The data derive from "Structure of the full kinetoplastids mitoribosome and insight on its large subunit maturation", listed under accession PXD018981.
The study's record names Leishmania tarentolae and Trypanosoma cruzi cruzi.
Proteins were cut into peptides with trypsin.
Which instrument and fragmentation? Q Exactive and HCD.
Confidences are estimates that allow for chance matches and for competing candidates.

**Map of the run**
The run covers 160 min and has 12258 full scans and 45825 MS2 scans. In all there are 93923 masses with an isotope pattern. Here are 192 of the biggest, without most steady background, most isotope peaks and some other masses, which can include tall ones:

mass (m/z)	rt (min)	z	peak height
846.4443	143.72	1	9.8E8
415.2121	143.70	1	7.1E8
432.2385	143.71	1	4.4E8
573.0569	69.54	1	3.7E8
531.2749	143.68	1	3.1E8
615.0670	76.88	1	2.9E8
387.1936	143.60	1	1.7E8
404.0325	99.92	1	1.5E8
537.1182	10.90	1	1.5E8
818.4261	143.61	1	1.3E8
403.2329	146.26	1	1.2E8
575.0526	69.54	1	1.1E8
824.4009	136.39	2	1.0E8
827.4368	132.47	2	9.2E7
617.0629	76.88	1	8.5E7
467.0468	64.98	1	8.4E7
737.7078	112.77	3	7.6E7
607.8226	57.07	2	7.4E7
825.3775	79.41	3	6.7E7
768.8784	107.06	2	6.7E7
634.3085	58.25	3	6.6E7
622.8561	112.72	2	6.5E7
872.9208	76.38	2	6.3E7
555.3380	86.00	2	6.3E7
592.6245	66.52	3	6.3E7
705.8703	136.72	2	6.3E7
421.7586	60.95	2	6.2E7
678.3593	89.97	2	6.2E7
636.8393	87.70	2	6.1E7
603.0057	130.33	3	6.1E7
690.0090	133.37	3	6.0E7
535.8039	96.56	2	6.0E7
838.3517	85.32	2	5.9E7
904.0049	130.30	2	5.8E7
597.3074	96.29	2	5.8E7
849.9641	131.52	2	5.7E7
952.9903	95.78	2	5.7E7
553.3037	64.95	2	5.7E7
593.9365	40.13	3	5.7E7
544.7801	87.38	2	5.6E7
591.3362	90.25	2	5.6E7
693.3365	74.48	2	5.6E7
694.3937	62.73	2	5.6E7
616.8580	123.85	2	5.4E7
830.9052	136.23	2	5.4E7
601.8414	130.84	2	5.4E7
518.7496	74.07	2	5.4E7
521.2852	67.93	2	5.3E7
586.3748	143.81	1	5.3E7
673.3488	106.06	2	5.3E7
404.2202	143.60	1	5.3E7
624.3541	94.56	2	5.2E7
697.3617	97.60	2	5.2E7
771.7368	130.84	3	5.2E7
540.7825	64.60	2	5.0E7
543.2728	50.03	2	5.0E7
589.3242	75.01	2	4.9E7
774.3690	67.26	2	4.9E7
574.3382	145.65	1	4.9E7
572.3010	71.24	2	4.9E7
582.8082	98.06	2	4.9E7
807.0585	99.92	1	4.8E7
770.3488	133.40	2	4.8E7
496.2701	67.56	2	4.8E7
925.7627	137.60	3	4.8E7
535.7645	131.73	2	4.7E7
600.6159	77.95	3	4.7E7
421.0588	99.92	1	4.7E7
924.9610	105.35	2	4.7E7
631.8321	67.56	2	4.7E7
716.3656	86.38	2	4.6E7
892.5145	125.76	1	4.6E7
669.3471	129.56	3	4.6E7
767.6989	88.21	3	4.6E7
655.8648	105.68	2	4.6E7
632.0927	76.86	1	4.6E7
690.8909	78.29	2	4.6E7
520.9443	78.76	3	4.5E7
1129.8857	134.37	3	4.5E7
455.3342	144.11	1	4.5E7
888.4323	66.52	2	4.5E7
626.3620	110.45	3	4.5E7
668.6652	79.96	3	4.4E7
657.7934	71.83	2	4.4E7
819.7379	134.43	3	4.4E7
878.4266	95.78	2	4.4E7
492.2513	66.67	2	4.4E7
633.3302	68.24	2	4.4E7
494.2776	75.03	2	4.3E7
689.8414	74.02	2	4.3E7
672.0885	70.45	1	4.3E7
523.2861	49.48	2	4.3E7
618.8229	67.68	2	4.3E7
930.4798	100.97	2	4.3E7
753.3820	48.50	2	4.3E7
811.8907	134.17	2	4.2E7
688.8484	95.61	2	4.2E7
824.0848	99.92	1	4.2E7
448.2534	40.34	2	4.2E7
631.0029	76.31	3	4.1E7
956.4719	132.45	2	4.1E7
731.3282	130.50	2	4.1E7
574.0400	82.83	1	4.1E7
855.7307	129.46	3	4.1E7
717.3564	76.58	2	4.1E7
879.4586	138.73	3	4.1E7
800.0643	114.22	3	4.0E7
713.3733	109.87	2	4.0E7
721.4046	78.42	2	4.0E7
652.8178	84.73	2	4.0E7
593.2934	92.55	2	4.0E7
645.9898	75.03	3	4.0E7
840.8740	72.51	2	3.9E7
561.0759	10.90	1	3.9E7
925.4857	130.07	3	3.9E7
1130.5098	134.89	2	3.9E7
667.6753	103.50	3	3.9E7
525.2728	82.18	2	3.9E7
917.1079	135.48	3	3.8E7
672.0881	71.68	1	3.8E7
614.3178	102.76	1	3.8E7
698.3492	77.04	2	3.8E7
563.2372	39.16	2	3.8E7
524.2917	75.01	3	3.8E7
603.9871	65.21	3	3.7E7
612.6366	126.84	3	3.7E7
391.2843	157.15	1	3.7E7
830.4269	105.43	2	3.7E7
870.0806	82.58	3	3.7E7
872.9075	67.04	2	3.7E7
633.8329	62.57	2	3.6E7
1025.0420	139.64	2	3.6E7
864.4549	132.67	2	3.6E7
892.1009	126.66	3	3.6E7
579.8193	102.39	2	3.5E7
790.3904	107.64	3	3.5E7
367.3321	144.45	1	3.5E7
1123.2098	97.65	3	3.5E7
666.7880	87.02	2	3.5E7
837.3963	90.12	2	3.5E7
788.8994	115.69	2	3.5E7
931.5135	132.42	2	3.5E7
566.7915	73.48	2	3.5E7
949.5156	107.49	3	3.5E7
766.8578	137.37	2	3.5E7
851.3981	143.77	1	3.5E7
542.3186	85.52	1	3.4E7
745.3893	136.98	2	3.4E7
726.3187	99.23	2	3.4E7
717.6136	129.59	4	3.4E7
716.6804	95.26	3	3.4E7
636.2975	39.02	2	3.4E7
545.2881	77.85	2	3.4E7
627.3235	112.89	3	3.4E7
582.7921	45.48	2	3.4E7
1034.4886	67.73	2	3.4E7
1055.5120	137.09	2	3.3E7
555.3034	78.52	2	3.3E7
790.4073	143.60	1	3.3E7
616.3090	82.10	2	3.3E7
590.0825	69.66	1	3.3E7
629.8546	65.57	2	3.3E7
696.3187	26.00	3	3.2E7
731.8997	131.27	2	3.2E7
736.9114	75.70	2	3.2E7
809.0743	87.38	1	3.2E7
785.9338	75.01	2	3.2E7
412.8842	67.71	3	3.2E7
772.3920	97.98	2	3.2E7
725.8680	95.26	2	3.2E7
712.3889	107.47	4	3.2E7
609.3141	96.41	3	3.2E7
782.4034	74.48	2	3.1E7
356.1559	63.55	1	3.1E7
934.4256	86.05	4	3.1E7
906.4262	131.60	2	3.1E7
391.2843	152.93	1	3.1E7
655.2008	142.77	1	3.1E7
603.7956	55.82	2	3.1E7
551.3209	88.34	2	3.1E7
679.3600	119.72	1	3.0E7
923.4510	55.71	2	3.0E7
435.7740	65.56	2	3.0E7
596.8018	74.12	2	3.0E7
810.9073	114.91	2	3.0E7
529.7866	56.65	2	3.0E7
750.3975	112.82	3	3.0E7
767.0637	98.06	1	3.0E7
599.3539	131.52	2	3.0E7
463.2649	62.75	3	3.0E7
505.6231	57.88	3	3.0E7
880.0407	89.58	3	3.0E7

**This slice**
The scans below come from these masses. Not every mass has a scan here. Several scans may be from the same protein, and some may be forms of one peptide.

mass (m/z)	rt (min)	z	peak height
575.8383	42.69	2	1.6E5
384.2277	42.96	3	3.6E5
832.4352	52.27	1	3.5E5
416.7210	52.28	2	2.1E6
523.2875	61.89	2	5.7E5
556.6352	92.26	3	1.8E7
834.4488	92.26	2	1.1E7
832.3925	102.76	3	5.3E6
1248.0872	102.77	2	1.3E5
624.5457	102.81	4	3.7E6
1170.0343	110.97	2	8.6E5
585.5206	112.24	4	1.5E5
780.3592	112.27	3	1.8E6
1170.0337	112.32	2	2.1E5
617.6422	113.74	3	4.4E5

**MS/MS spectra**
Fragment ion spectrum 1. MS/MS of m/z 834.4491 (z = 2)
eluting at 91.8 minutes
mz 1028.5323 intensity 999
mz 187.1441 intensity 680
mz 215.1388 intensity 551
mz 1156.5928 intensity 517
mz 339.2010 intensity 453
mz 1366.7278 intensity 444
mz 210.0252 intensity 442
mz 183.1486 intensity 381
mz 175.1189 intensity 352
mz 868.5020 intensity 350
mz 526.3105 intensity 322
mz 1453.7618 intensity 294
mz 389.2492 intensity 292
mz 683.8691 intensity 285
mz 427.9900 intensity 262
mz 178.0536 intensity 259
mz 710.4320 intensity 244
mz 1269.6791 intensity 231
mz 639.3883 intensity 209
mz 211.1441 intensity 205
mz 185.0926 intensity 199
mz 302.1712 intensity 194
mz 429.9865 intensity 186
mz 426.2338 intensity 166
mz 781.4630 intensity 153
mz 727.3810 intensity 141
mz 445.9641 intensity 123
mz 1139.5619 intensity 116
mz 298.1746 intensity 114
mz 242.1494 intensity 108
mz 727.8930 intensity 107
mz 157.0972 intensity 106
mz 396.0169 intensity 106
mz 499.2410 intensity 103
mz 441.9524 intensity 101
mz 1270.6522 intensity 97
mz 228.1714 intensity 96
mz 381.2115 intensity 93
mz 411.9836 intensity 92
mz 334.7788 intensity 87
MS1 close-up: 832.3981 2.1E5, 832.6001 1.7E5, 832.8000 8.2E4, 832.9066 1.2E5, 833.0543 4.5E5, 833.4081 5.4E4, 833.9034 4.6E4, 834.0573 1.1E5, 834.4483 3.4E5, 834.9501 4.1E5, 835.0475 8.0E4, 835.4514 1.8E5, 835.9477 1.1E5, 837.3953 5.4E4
Proposed sequence: TLSPLQC(+57.02)SAALHTLR
Certainty: high, 99%
Source protein: DUF4460 domain-containing protein (LtaPh_2619800, A0A640KJ79)
Ions assigned:
157.0972 int SP-CO
175.1189 y1
183.1486 int PL-CO
185.0926 int SP
187.1441 a2
211.1441 int PL
215.1388 b2
242.1494 int LQ
298.1746 int LSP
302.1712 b3
339.2010 int PLQ
381.2115 b4-H2O
389.2492 y3
426.2338 int SPLQ
526.3105 y4
639.3883 y5
683.8691 y12 2+
710.4320 y6
727.3810 y13 2+
781.4630 y7
868.5020 y8
1028.5323 y9
1139.5619 y10-NH3
1156.5928 y10
1269.6791 y11
1366.7278 y12
1453.7618 y13

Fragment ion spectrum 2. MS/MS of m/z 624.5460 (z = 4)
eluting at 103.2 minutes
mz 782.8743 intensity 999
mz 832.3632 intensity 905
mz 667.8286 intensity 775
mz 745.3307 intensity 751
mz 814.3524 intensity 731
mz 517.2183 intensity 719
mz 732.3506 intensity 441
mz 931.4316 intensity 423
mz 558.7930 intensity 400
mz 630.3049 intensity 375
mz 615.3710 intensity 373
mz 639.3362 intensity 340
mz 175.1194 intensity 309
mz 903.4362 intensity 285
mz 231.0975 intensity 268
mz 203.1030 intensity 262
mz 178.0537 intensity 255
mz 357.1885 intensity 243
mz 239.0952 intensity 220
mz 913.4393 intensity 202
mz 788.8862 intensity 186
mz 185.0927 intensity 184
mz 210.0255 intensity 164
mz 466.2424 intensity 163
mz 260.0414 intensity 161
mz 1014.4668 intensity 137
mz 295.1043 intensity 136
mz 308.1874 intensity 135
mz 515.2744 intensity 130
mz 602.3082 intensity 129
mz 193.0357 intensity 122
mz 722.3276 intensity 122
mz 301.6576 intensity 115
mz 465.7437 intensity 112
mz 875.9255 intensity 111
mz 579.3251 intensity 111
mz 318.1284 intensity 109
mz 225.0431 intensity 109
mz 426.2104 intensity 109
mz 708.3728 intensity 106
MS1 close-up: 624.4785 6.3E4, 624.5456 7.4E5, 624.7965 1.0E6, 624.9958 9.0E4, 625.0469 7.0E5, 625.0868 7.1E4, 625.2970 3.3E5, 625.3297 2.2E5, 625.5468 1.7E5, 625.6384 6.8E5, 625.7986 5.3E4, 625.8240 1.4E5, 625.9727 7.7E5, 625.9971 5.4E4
Proposed sequence: RAEC(+57.02)IDSVTESMSVAEDAAAARR
Certainty: high, 99%
Source protein: DUF4460 domain-containing protein (LtaPh_2619800, A0A640KJ79)
Ions assigned:
175.1194 y1
203.1030 int TE-CO
231.0975 int TE
308.1874 y6 2+
318.1284 int TES
357.1885 b3
465.7437 y9 2+
515.2744 y10 2+
517.2183 b4
558.7930 y11 2+
602.3082 a5
615.3710 y6
630.3049 b5
667.8286 y13 2+
732.3506 y14 2+
745.3307 b6
782.8743 y15 2+
814.3524 b7-H2O
832.3632 b7
875.9255 y17 2+
903.4362 a8
931.4316 b8
1014.4668 b9-H2O

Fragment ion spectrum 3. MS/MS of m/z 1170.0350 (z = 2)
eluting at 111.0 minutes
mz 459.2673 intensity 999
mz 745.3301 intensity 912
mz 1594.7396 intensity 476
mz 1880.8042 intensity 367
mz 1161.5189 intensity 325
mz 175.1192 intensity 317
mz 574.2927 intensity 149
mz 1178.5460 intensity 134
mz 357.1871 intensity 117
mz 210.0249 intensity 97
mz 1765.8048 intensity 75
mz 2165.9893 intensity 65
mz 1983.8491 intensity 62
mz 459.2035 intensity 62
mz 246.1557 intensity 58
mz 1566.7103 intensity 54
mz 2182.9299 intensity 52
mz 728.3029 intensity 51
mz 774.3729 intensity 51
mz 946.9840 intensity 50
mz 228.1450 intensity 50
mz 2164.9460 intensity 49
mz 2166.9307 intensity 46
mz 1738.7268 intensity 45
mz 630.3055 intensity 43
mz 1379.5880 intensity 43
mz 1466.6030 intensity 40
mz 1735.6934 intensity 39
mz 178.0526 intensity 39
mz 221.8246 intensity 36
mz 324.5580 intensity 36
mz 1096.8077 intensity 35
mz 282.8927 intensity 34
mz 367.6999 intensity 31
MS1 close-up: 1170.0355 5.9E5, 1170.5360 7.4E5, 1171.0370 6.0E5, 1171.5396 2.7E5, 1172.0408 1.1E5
Against scan 2, this peptide measures about 156.10 Da lighter. Shared peaks include that scan's b3, b5, b6 and y1. Moved by the same mass: scan 2's y6 to 459.2673 (y5 here).
Proposed sequence: RAEC(+57.02)IDSVTESMSVAEDAAAAR
Certainty: high, 99%
Source protein: DUF4460 domain-containing protein (LtaPh_2619800, A0A640KJ79)
Ions assigned:
175.1192 y1
228.1450 b2
246.1557 y2
357.1871 b3
459.2673 y5
574.2927 y6
630.3055 b5
728.3029 b6-NH3
745.3301 b6
774.3729 y8
1161.5189 b10
1178.5460 y12
1379.5880 b12
1594.7396 y16
1880.8042 b17
2164.9460 b21

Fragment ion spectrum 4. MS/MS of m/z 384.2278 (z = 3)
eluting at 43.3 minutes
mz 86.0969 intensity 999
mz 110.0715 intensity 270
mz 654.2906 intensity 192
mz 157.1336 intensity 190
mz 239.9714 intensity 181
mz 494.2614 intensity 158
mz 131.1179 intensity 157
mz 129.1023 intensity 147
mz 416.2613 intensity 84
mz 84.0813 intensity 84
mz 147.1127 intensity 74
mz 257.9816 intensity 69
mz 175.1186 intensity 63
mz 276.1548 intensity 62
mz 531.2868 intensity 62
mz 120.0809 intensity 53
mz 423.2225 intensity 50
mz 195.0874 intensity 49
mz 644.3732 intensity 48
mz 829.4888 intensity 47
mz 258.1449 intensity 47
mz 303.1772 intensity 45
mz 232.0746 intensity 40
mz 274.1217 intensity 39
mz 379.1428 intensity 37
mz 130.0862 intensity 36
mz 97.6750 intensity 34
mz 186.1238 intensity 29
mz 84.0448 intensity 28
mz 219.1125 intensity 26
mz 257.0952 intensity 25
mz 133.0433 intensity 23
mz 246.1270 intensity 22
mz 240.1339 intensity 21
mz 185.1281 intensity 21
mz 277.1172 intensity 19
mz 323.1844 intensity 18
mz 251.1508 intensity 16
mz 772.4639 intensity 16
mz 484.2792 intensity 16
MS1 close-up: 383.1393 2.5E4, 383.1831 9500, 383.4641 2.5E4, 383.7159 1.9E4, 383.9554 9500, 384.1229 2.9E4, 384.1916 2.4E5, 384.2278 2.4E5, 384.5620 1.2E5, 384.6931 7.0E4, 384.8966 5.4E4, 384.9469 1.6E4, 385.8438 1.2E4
Proposed sequence: ALHGKLDLQR
Certainty: high, 99%
Source protein: DUF4460 domain-containing protein (LtaPh_2619800, A0A640KJ79)
Ions assigned:
84.0448 imm Q-NH3
84.0813 imm K-NH3
86.0969 imm L/I
110.0715 imm H
157.1336 a2
175.1186 y1
185.1281 b2
186.1238 int GK
195.0874 int HG
251.1508 int LH
303.1772 y2
323.1844 int HGK
416.2613 y3
531.2868 y4
644.3732 y5
772.4639 y6
829.4888 y7

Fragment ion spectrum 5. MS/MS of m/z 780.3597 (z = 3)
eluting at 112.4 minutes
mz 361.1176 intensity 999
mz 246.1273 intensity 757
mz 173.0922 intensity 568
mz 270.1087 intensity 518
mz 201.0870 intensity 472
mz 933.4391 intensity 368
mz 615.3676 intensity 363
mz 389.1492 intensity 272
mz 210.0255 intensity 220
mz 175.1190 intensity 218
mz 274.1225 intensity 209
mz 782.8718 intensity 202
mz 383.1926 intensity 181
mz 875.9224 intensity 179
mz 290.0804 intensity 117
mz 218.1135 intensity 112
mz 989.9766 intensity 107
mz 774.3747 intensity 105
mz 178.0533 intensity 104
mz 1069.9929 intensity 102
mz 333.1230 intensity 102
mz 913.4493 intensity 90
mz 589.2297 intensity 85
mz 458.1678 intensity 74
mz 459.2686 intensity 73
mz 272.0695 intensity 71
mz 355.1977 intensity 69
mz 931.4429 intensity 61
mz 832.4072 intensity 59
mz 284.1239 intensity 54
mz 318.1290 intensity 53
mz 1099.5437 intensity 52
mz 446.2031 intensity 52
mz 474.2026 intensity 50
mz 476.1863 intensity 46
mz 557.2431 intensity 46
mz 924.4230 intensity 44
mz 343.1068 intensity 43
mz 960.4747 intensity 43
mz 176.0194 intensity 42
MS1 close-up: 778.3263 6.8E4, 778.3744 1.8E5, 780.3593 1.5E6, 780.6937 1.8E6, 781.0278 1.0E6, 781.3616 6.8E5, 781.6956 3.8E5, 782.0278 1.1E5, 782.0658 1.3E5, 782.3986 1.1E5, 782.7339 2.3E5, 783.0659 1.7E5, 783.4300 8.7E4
Against scan 2, the neutral mass is about 156.10 Da lighter. Recurring here: scan 2's y1, y6, y15 2+ and y17 2+. Moved by the same mass: that scan's b3 to 201.0870 (b2 here), b4 to 361.1176 (b3 here), b5 to 474.2026 (b4 here), b6 to 589.2297 (b5 here).
Proposed sequence: AEC(+57.02)IDSVTESMSVAEDAAAARR
Certainty: fairly high, 90%
Source protein: DUF4460 domain-containing protein (LtaPh_2619800, A0A640KJ79)
Ions assigned:
173.0922 a2
175.1190 y1
201.0870 b2
246.1273 int C(+57.02)I-CO
272.0695 int EC(+57.02)-H2O
274.1225 int C(+57.02)I
290.0804 int EC(+57.02)
318.1290 int TES
333.1230 a3
343.1068 b3-H2O
361.1176 b3
389.1492 int C(+57.02)ID
446.2031 a4
474.2026 b4
589.2297 b5
615.3676 y6
782.8718 y15 2+
832.4072 y16 2+
875.9224 y17 2+
913.4493 y9-NH3
924.4230 y18-H2O 2+
933.4391 y18 2+
989.9766 y19 2+
1069.9929 y20 2+
1099.5437 y11-NH3

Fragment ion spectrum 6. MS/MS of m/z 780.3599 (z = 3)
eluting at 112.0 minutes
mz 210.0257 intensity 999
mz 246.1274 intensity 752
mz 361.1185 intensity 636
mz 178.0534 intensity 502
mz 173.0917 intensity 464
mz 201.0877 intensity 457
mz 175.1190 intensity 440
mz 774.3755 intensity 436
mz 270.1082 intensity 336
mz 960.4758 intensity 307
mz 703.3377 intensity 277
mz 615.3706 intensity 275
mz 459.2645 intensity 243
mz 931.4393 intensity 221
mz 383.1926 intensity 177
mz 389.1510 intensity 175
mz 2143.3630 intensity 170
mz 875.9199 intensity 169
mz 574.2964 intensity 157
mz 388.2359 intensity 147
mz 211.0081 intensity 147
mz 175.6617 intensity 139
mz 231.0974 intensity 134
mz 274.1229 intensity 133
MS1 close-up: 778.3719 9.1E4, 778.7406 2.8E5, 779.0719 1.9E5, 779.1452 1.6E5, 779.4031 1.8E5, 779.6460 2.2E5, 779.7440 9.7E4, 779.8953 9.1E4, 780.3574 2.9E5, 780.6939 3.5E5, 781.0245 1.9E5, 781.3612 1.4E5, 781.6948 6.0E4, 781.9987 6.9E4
The same neutral mass as scan 3, in a different charge state. The peaks in common include that scan's y1, y5, y6 and y8.
Proposed sequence: RAEC(+57.02)IDSVTESMSVAEDAAAAR
Certainty: fairly high, 90%
Source protein: DUF4460 domain-containing protein (LtaPh_2619800, A0A640KJ79)
Ions assigned:
175.1190 y1
361.1185 int AEC(+57.02)
388.2359 y4
389.1510 int C(+57.02)ID
459.2645 y5
574.2964 y6
703.3377 y7
774.3755 y8
931.4393 b8
960.4758 y10

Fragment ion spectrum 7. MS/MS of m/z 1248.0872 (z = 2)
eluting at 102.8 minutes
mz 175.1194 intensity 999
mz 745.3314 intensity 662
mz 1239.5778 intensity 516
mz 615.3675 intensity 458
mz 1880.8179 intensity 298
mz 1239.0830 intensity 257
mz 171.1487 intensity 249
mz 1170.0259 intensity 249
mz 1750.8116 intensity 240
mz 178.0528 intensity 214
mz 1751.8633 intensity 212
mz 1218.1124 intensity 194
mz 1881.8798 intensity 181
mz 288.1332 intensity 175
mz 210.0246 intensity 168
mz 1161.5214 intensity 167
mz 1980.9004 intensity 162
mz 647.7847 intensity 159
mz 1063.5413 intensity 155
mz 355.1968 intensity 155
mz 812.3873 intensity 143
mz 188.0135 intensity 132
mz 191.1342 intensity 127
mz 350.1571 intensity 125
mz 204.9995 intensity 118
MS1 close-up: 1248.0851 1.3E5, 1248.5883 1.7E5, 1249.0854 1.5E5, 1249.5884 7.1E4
Same neutral mass as scan 2, at another charge and at about the same time. The peaks in common include that scan's b6, y1 and y6.
Proposed sequence: RAEC(+57.02)IDSVTESMSVAEDAAAARR
Certainty: low, 60%
Alternatives: something else (low, 40%)
Source protein: DUF4460 domain-containing protein (LtaPh_2619800, A0A640KJ79), if the peptide is right
Ions assigned:
175.1194 y1
615.3675 y6
745.3314 b6
1161.5214 b10
1170.0259 y22 2+
1239.0830 precursor-H2O 2+
1239.5778 precursor-NH3 2+
1880.8179 b17

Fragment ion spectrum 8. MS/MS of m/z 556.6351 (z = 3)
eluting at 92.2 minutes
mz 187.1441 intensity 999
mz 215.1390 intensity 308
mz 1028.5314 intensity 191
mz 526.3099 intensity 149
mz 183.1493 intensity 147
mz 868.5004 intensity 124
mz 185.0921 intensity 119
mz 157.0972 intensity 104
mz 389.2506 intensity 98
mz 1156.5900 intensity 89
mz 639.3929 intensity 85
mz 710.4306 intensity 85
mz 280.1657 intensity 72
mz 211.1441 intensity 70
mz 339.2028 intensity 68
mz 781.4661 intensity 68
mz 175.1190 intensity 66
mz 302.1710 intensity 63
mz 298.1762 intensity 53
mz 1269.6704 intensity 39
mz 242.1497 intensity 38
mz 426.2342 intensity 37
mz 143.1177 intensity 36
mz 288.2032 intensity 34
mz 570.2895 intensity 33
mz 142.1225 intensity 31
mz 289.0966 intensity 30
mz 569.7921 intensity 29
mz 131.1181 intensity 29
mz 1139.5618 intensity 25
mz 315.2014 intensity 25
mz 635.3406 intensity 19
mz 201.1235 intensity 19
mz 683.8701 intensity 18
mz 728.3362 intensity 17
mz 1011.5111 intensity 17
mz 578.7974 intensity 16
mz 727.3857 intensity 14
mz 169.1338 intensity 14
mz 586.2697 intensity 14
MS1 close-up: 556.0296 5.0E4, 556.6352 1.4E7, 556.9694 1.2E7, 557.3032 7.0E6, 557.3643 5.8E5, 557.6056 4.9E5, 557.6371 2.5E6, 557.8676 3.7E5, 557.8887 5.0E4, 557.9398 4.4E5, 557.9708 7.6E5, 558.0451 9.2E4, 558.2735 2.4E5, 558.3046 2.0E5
Same neutral mass as scan 1, in a different charge state and at about the same time. Shared peaks include scan 1's y6, y7, y8, y9, y10, y11, y12 2+ and y13 2+.
Proposed sequence: TLSPLQC(+57.02)SAALHTLR
Certainty: high, 99%
Source protein: DUF4460 domain-containing protein (LtaPh_2619800, A0A640KJ79)
Ions assigned:
157.0972 int SP-CO
175.1190 y1
183.1493 int PL-CO
185.0921 int SP
187.1441 a2
201.1235 int LS
211.1441 int PL
215.1390 b2
242.1497 int LQ
280.1657 int LSP-H2O
288.2032 y2
289.0966 int QC(+57.02)
298.1762 int LSP
302.1710 b3
339.2028 int PLQ
389.2506 y3
426.2342 int SPLQ
526.3099 y4
569.7921 y10-H2O 2+
570.2895 y10-NH3 2+
578.7974 y10 2+
586.2697 int PLQC(+57.02)S
635.3406 y11 2+
639.3929 y5
683.8701 y12 2+
710.4306 y6
727.3857 y13 2+
781.4661 y7
868.5004 y8
1028.5314 y9
1139.5618 y10-NH3
1156.5900 y10
1269.6704 y11

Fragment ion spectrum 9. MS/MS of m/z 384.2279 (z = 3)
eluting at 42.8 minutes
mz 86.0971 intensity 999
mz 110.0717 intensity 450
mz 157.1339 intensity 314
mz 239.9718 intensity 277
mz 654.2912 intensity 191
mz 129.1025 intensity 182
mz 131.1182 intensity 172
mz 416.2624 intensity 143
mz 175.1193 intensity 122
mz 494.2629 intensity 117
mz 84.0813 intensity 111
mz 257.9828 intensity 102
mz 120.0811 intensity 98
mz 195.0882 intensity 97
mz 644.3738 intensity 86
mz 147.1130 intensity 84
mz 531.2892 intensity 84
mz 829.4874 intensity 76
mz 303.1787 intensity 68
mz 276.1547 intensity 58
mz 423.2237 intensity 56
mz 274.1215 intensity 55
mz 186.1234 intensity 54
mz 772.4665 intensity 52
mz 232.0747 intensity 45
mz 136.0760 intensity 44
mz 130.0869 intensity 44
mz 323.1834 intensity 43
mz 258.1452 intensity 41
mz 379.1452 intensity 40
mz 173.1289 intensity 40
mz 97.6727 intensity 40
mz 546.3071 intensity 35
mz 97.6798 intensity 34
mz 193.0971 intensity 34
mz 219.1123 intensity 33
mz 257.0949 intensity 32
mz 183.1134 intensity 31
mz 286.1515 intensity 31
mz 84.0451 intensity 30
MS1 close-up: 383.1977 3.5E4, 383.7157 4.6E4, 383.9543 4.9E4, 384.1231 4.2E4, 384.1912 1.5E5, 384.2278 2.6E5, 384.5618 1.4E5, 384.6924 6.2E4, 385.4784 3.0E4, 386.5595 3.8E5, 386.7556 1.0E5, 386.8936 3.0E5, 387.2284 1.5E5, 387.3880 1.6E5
The same precursor as scan 4. Shared peaks include that scan's y1, y2, y3, y4, y5, y6 and y7.
Proposed sequence: ALHGKLDLQR
Certainty: high, 99%
Source protein: DUF4460 domain-containing protein (LtaPh_2619800, A0A640KJ79)
Ions assigned:
84.0451 imm Q-NH3
84.0813 imm K-NH3
86.0971 imm L/I
110.0717 imm H
157.1339 a2
175.1193 y1
186.1234 int GK
195.0882 int HG
286.1515 y2-NH3
303.1787 y2
323.1834 int HGK
416.2624 y3
531.2892 y4
644.3738 y5
772.4665 y6
829.4874 y7

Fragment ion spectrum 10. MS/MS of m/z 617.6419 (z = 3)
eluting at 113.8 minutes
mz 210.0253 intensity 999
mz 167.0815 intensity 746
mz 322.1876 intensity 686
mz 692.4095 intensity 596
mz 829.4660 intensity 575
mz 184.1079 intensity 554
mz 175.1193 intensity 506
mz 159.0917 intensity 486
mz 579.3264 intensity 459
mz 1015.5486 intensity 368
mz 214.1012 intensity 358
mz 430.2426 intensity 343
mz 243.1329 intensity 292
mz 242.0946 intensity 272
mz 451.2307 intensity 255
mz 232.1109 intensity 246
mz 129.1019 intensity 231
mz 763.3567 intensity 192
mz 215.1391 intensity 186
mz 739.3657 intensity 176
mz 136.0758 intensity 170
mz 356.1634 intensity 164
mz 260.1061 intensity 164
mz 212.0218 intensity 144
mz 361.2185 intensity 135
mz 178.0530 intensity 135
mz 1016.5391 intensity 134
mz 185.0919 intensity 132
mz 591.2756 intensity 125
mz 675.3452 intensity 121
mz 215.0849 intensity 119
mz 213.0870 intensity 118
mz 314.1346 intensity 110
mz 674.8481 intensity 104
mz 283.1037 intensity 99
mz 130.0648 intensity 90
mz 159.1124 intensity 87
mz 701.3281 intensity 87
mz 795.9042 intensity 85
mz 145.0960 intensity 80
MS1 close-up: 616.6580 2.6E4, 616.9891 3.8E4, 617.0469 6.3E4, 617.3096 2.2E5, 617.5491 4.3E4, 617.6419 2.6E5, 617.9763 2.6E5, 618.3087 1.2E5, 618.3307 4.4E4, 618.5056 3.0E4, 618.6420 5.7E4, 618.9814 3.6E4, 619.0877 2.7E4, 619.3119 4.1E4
Proposed sequence: QMLETTMWHLKEFR at M+1
Certainty: high, 99%
Source protein: DUF4460 domain-containing protein (LtaPh_2619800, A0A640KJ79)
Ions assigned:
159.0917 imm W
175.1193 y1
215.1391 int LE-CO
232.1109 a2
242.0946 b2-H2O
243.1329 int LE
260.1061 b2
322.1876 y2
356.1634 b3-NH3
451.2307 y3
579.3264 y4
674.8481 y10 2+
675.3452 y10 2+ M+1
692.4095 y5
739.3657 y11 2+
795.9042 y12 2+
829.4660 y6
1015.5486 y7

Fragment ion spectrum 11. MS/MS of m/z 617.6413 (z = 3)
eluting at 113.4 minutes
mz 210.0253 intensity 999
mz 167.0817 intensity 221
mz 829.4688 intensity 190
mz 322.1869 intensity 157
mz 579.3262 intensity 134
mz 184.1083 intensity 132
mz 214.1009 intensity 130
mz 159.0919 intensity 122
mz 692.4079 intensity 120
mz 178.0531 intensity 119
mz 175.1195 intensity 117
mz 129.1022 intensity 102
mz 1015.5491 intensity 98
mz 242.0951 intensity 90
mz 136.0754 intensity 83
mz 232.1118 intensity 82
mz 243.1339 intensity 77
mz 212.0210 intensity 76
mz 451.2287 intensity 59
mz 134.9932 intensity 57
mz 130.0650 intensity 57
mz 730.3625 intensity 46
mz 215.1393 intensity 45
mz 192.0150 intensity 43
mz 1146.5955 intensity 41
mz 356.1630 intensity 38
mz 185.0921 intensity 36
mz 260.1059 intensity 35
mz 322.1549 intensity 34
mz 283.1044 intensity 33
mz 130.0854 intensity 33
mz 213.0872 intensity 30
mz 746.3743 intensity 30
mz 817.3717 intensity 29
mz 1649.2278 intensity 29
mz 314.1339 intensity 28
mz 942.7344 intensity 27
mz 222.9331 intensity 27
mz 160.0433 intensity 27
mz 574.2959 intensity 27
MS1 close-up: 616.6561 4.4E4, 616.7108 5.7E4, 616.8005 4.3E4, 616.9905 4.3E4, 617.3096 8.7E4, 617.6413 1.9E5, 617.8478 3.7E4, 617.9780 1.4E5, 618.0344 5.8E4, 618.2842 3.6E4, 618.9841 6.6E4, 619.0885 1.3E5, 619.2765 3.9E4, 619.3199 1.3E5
Proposed sequence: QMLETTMWHLKEFR at M+1
Certainty: high, 99%
Source protein: DUF4460 domain-containing protein (LtaPh_2619800, A0A640KJ79)
Ions assigned:
159.0919 imm W
175.1195 y1
232.1118 a2
242.0951 b2-H2O
260.1059 b2
322.1869 y2
356.1630 b3-NH3
451.2287 y3
579.3262 y4
692.4079 y5
730.3625 y11-H2O 2+
817.3717 b7-H2O
829.4688 y6
1015.5491 y7
1146.5955 y8

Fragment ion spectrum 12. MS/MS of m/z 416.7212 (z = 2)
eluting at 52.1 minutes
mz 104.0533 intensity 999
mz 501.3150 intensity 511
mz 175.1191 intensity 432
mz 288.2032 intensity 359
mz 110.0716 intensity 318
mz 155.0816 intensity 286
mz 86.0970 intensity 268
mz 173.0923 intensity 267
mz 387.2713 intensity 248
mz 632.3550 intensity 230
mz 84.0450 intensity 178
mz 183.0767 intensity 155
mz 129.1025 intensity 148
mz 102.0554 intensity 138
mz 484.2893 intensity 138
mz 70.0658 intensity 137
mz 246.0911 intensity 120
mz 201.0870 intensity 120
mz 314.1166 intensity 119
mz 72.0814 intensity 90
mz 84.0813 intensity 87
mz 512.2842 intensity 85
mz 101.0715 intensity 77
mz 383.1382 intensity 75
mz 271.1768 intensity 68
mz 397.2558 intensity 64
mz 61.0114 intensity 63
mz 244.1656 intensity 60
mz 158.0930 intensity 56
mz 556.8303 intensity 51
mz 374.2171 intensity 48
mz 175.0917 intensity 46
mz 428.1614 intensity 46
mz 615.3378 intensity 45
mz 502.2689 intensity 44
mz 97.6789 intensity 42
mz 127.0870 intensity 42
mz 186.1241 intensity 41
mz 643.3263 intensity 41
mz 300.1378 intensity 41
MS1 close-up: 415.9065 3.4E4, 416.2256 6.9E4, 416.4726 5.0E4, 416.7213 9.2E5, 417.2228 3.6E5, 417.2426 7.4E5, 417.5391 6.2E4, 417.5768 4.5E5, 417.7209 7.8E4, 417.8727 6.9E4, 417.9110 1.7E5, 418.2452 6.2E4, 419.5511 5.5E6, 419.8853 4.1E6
Proposed sequence: EAMNVLR
Certainty: high, 99%
Source protein: DUF4460 domain-containing protein (LtaPh_2619800, A0A640KJ79)
Ions assigned:
72.0814 imm V
84.0450 imm E-H2O
86.0970 imm L/I
102.0554 a1
104.0533 imm M
158.0930 y1-NH3
173.0923 a2
175.1191 y1
183.0767 b2-H2O
201.0870 b2
246.0911 int MN
271.1768 y2-NH3
288.2032 y2
314.1166 b3-H2O
387.2713 y3
428.1614 b4-H2O
484.2893 y4-NH3
501.3150 y4
632.3550 y5

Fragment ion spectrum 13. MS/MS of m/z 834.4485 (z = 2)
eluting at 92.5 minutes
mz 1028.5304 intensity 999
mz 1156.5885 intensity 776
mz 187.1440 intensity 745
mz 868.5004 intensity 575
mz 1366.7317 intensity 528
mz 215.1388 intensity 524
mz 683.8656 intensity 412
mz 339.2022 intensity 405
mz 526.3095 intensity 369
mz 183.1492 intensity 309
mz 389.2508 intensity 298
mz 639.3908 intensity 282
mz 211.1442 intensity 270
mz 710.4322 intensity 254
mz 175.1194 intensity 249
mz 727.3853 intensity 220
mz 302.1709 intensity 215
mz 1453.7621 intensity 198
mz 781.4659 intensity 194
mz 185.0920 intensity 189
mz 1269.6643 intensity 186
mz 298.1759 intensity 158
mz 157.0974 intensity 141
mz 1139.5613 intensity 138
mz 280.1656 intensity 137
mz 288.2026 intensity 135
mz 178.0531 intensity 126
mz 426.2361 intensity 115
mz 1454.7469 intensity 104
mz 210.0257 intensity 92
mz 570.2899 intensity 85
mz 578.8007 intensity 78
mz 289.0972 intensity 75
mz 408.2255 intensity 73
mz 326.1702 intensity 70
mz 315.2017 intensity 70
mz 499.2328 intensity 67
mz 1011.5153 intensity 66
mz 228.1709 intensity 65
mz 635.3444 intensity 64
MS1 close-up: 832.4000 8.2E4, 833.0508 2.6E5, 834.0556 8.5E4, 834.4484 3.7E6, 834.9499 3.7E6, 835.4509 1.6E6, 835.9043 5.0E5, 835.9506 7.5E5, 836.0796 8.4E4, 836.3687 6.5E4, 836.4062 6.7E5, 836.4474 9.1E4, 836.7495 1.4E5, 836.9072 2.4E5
The same neutral mass as scan 8, at another charge and at about the same time. Shared peaks include that scan's y8, y9, y10, y10 2+, y11, y11 2+, y12 2+ and y13 2+.
Proposed sequence: TLSPLQC(+57.02)SAALHTLR
Certainty: high, 99%
Source protein: DUF4460 domain-containing protein (LtaPh_2619800, A0A640KJ79)
Ions assigned:
157.0974 int SP-CO
175.1194 y1
183.1492 int PL-CO
185.0920 int SP
187.1440 a2
211.1442 int PL
215.1388 b2
280.1656 int LSP-H2O
288.2026 y2
289.0972 int QC(+57.02)
298.1759 int LSP
302.1709 b3
339.2022 int PLQ
389.2508 y3
426.2361 y8-NH3 2+
499.2328 int PLQC(+57.02)
526.3095 y4
570.2899 y10-NH3 2+
578.8007 y10 2+
635.3444 y11 2+
639.3908 y5
683.8656 y12 2+
710.4322 y6
727.3853 y13 2+
781.4659 y7
868.5004 y8
1011.5153 y9-NH3
1028.5304 y9
1139.5613 y10-NH3
1156.5885 y10
1269.6643 y11
1366.7317 y12
1453.7621 y13

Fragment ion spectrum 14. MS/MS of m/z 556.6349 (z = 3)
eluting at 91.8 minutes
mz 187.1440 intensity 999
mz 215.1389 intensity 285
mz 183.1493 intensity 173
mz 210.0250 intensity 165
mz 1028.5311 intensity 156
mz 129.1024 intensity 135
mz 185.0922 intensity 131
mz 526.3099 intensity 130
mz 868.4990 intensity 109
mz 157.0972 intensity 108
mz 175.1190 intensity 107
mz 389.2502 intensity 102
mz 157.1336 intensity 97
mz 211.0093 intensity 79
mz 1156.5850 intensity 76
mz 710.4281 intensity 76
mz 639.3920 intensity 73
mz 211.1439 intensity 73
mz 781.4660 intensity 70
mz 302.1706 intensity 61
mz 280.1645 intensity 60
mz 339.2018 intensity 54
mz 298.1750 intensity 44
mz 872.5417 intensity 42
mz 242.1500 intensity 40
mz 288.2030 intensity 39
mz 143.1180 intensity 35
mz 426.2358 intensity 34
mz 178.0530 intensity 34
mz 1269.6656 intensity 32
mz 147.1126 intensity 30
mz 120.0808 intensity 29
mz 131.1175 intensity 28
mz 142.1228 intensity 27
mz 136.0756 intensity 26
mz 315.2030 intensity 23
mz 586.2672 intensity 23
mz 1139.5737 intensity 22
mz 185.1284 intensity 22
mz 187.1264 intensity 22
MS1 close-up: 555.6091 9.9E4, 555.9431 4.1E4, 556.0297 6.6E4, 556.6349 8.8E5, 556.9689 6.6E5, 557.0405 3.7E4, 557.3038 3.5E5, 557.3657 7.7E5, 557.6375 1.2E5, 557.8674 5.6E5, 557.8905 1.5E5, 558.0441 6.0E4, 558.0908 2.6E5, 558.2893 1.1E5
The same neutral mass as scan 13, in a different charge state. The peaks in common include scan 13's y4, y5, y6, y7, y8, y9, y10 and y11.
Proposed sequence: TLSPLQC(+57.02)SAALHTLR
Certainty: high, 99%
Source protein: DUF4460 domain-containing protein (LtaPh_2619800, A0A640KJ79)
Ions assigned:
157.0972 int SP-CO
157.1336 int AL-CO
175.1190 y1
183.1493 int PL-CO
185.0922 int SP
185.1284 int AL
187.1440 a2
211.1439 int PL
215.1389 b2
242.1500 int LQ
280.1645 int LSP-H2O
288.2030 y2
298.1750 int LSP
302.1706 b3
339.2018 int PLQ
389.2502 y3
426.2358 y8-NH3 2+
526.3099 y4
586.2672 int PLQC(+57.02)S
639.3920 y5
710.4281 y6
781.4660 y7
868.4990 y8
1028.5311 y9
1156.5850 y10
1269.6656 y11

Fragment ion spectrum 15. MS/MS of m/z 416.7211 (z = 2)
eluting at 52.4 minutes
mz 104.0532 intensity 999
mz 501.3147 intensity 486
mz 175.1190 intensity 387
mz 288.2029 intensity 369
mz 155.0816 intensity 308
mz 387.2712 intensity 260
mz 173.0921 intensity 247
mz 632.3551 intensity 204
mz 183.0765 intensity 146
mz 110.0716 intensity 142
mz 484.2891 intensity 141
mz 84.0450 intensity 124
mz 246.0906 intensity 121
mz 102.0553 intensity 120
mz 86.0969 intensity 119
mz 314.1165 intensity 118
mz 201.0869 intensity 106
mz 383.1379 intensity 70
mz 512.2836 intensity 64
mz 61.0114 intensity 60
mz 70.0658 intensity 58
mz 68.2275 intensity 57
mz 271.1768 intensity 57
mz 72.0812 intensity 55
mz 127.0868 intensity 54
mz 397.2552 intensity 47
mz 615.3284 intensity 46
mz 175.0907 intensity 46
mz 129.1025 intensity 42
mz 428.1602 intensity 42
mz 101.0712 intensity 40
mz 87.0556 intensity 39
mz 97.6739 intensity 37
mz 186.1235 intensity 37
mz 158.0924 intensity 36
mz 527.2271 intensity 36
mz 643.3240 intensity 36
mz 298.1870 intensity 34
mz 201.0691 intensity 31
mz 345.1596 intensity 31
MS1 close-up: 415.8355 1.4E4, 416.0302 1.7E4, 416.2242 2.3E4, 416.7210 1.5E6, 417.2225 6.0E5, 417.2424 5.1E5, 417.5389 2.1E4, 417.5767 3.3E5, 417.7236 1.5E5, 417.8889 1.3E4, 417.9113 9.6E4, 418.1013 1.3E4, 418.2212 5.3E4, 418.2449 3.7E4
The same precursor as scan 12 and at about the same time. Recurring here: that scan's b2, y1, y2, y3, y4 and y5.
Proposed sequence: EAMNVLR
Certainty: high, 99%
Source protein: DUF4460 domain-containing protein (LtaPh_2619800, A0A640KJ79)
Ions assigned:
72.0812 imm V
84.0450 imm E-H2O
86.0969 imm L/I
87.0556 imm N
102.0553 a1
104.0532 imm M
158.0924 y1-NH3
173.0921 a2
175.1190 y1
183.0765 b2-H2O
201.0869 b2
246.0906 int MN
271.1768 y2-NH3
288.2029 y2
314.1165 b3-H2O
345.1596 int MNV
387.2712 y3
428.1602 b4-H2O
484.2891 y4-NH3
501.3147 y4
527.2271 b5-H2O
615.3284 y5-NH3
632.3551 y5

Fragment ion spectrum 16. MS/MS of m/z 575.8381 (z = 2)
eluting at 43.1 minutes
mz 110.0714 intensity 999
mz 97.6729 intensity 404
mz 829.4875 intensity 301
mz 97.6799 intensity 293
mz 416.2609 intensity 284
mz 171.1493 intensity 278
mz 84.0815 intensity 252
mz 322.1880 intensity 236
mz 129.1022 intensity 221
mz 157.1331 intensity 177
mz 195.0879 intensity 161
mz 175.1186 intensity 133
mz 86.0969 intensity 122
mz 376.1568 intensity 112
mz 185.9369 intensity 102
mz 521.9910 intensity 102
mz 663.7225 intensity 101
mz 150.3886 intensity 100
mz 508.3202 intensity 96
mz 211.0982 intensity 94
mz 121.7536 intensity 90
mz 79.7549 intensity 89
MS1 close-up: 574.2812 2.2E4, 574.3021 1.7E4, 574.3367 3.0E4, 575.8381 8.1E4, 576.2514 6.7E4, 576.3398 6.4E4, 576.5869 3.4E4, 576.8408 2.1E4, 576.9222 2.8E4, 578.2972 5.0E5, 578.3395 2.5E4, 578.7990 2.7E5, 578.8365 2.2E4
The same neutral mass as scan 4, at another charge and at about the same time. Recurring here: that scan's y1, y3 and y7.
Proposed sequence: ALHGKLDLQR
Certainty: fairly high, 90%
Source protein: DUF4460 domain-containing protein (LtaPh_2619800, A0A640KJ79)
Ions assigned:
84.0815 imm K-NH3
86.0969 imm L/I
110.0714 imm H
157.1331 a2
175.1186 y1
195.0879 int HG
322.1880 b3
416.2609 y3
829.4875 y7

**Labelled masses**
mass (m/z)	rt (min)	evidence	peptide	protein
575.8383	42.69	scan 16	ALHGKLDLQR	DUF4460 domain-containing protein (A0A640KJ79)
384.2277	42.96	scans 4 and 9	ALHGKLDLQR	DUF4460 domain-containing protein (A0A640KJ79)
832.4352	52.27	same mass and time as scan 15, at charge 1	EAMNVLR	DUF4460 domain-containing protein (A0A640KJ79)
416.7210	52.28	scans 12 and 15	EAMNVLR	DUF4460 domain-containing protein (A0A640KJ79)
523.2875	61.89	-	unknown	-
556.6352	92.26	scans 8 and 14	TLSPLQC(+57.02)SAALHTLR	DUF4460 domain-containing protein (A0A640KJ79)
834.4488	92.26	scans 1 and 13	TLSPLQC(+57.02)SAALHTLR	DUF4460 domain-containing protein (A0A640KJ79)
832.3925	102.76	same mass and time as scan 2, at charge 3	RAEC(+57.02)IDSVTESMSVAEDAAAARR	DUF4460 domain-containing protein (A0A640KJ79)
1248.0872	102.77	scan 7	RAEC(+57.02)IDSVTESMSVAEDAAAARR (uncertain)	DUF4460 domain-containing protein (A0A640KJ79), if the peptide is right
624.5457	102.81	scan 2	RAEC(+57.02)IDSVTESMSVAEDAAAARR	DUF4460 domain-containing protein (A0A640KJ79)
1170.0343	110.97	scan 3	RAEC(+57.02)IDSVTESMSVAEDAAAAR	DUF4460 domain-containing protein (A0A640KJ79)
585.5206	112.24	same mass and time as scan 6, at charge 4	RAEC(+57.02)IDSVTESMSVAEDAAAAR	DUF4460 domain-containing protein (A0A640KJ79)
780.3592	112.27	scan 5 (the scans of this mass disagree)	AEC(+57.02)IDSVTESMSVAEDAAAARR	DUF4460 domain-containing protein (A0A640KJ79)
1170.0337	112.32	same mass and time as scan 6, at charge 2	RAEC(+57.02)IDSVTESMSVAEDAAAAR	DUF4460 domain-containing protein (A0A640KJ79)
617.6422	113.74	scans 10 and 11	QMLETTMWHLKEFR at M+1	DUF4460 domain-containing protein (A0A640KJ79)

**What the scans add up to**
- Scans 1, 2, 3, 4, 5, 6, 8, 9, 10, 11, 12, 13, 14, 15 and 16: 7 peptides of DUF4460 domain-containing protein (LtaPh_2619800, A0A640KJ79). These scans cover residues 183-205, 262-276, 368-374, 425-434 and 442-455 of its 739 residues. Scan 7 may belong here too.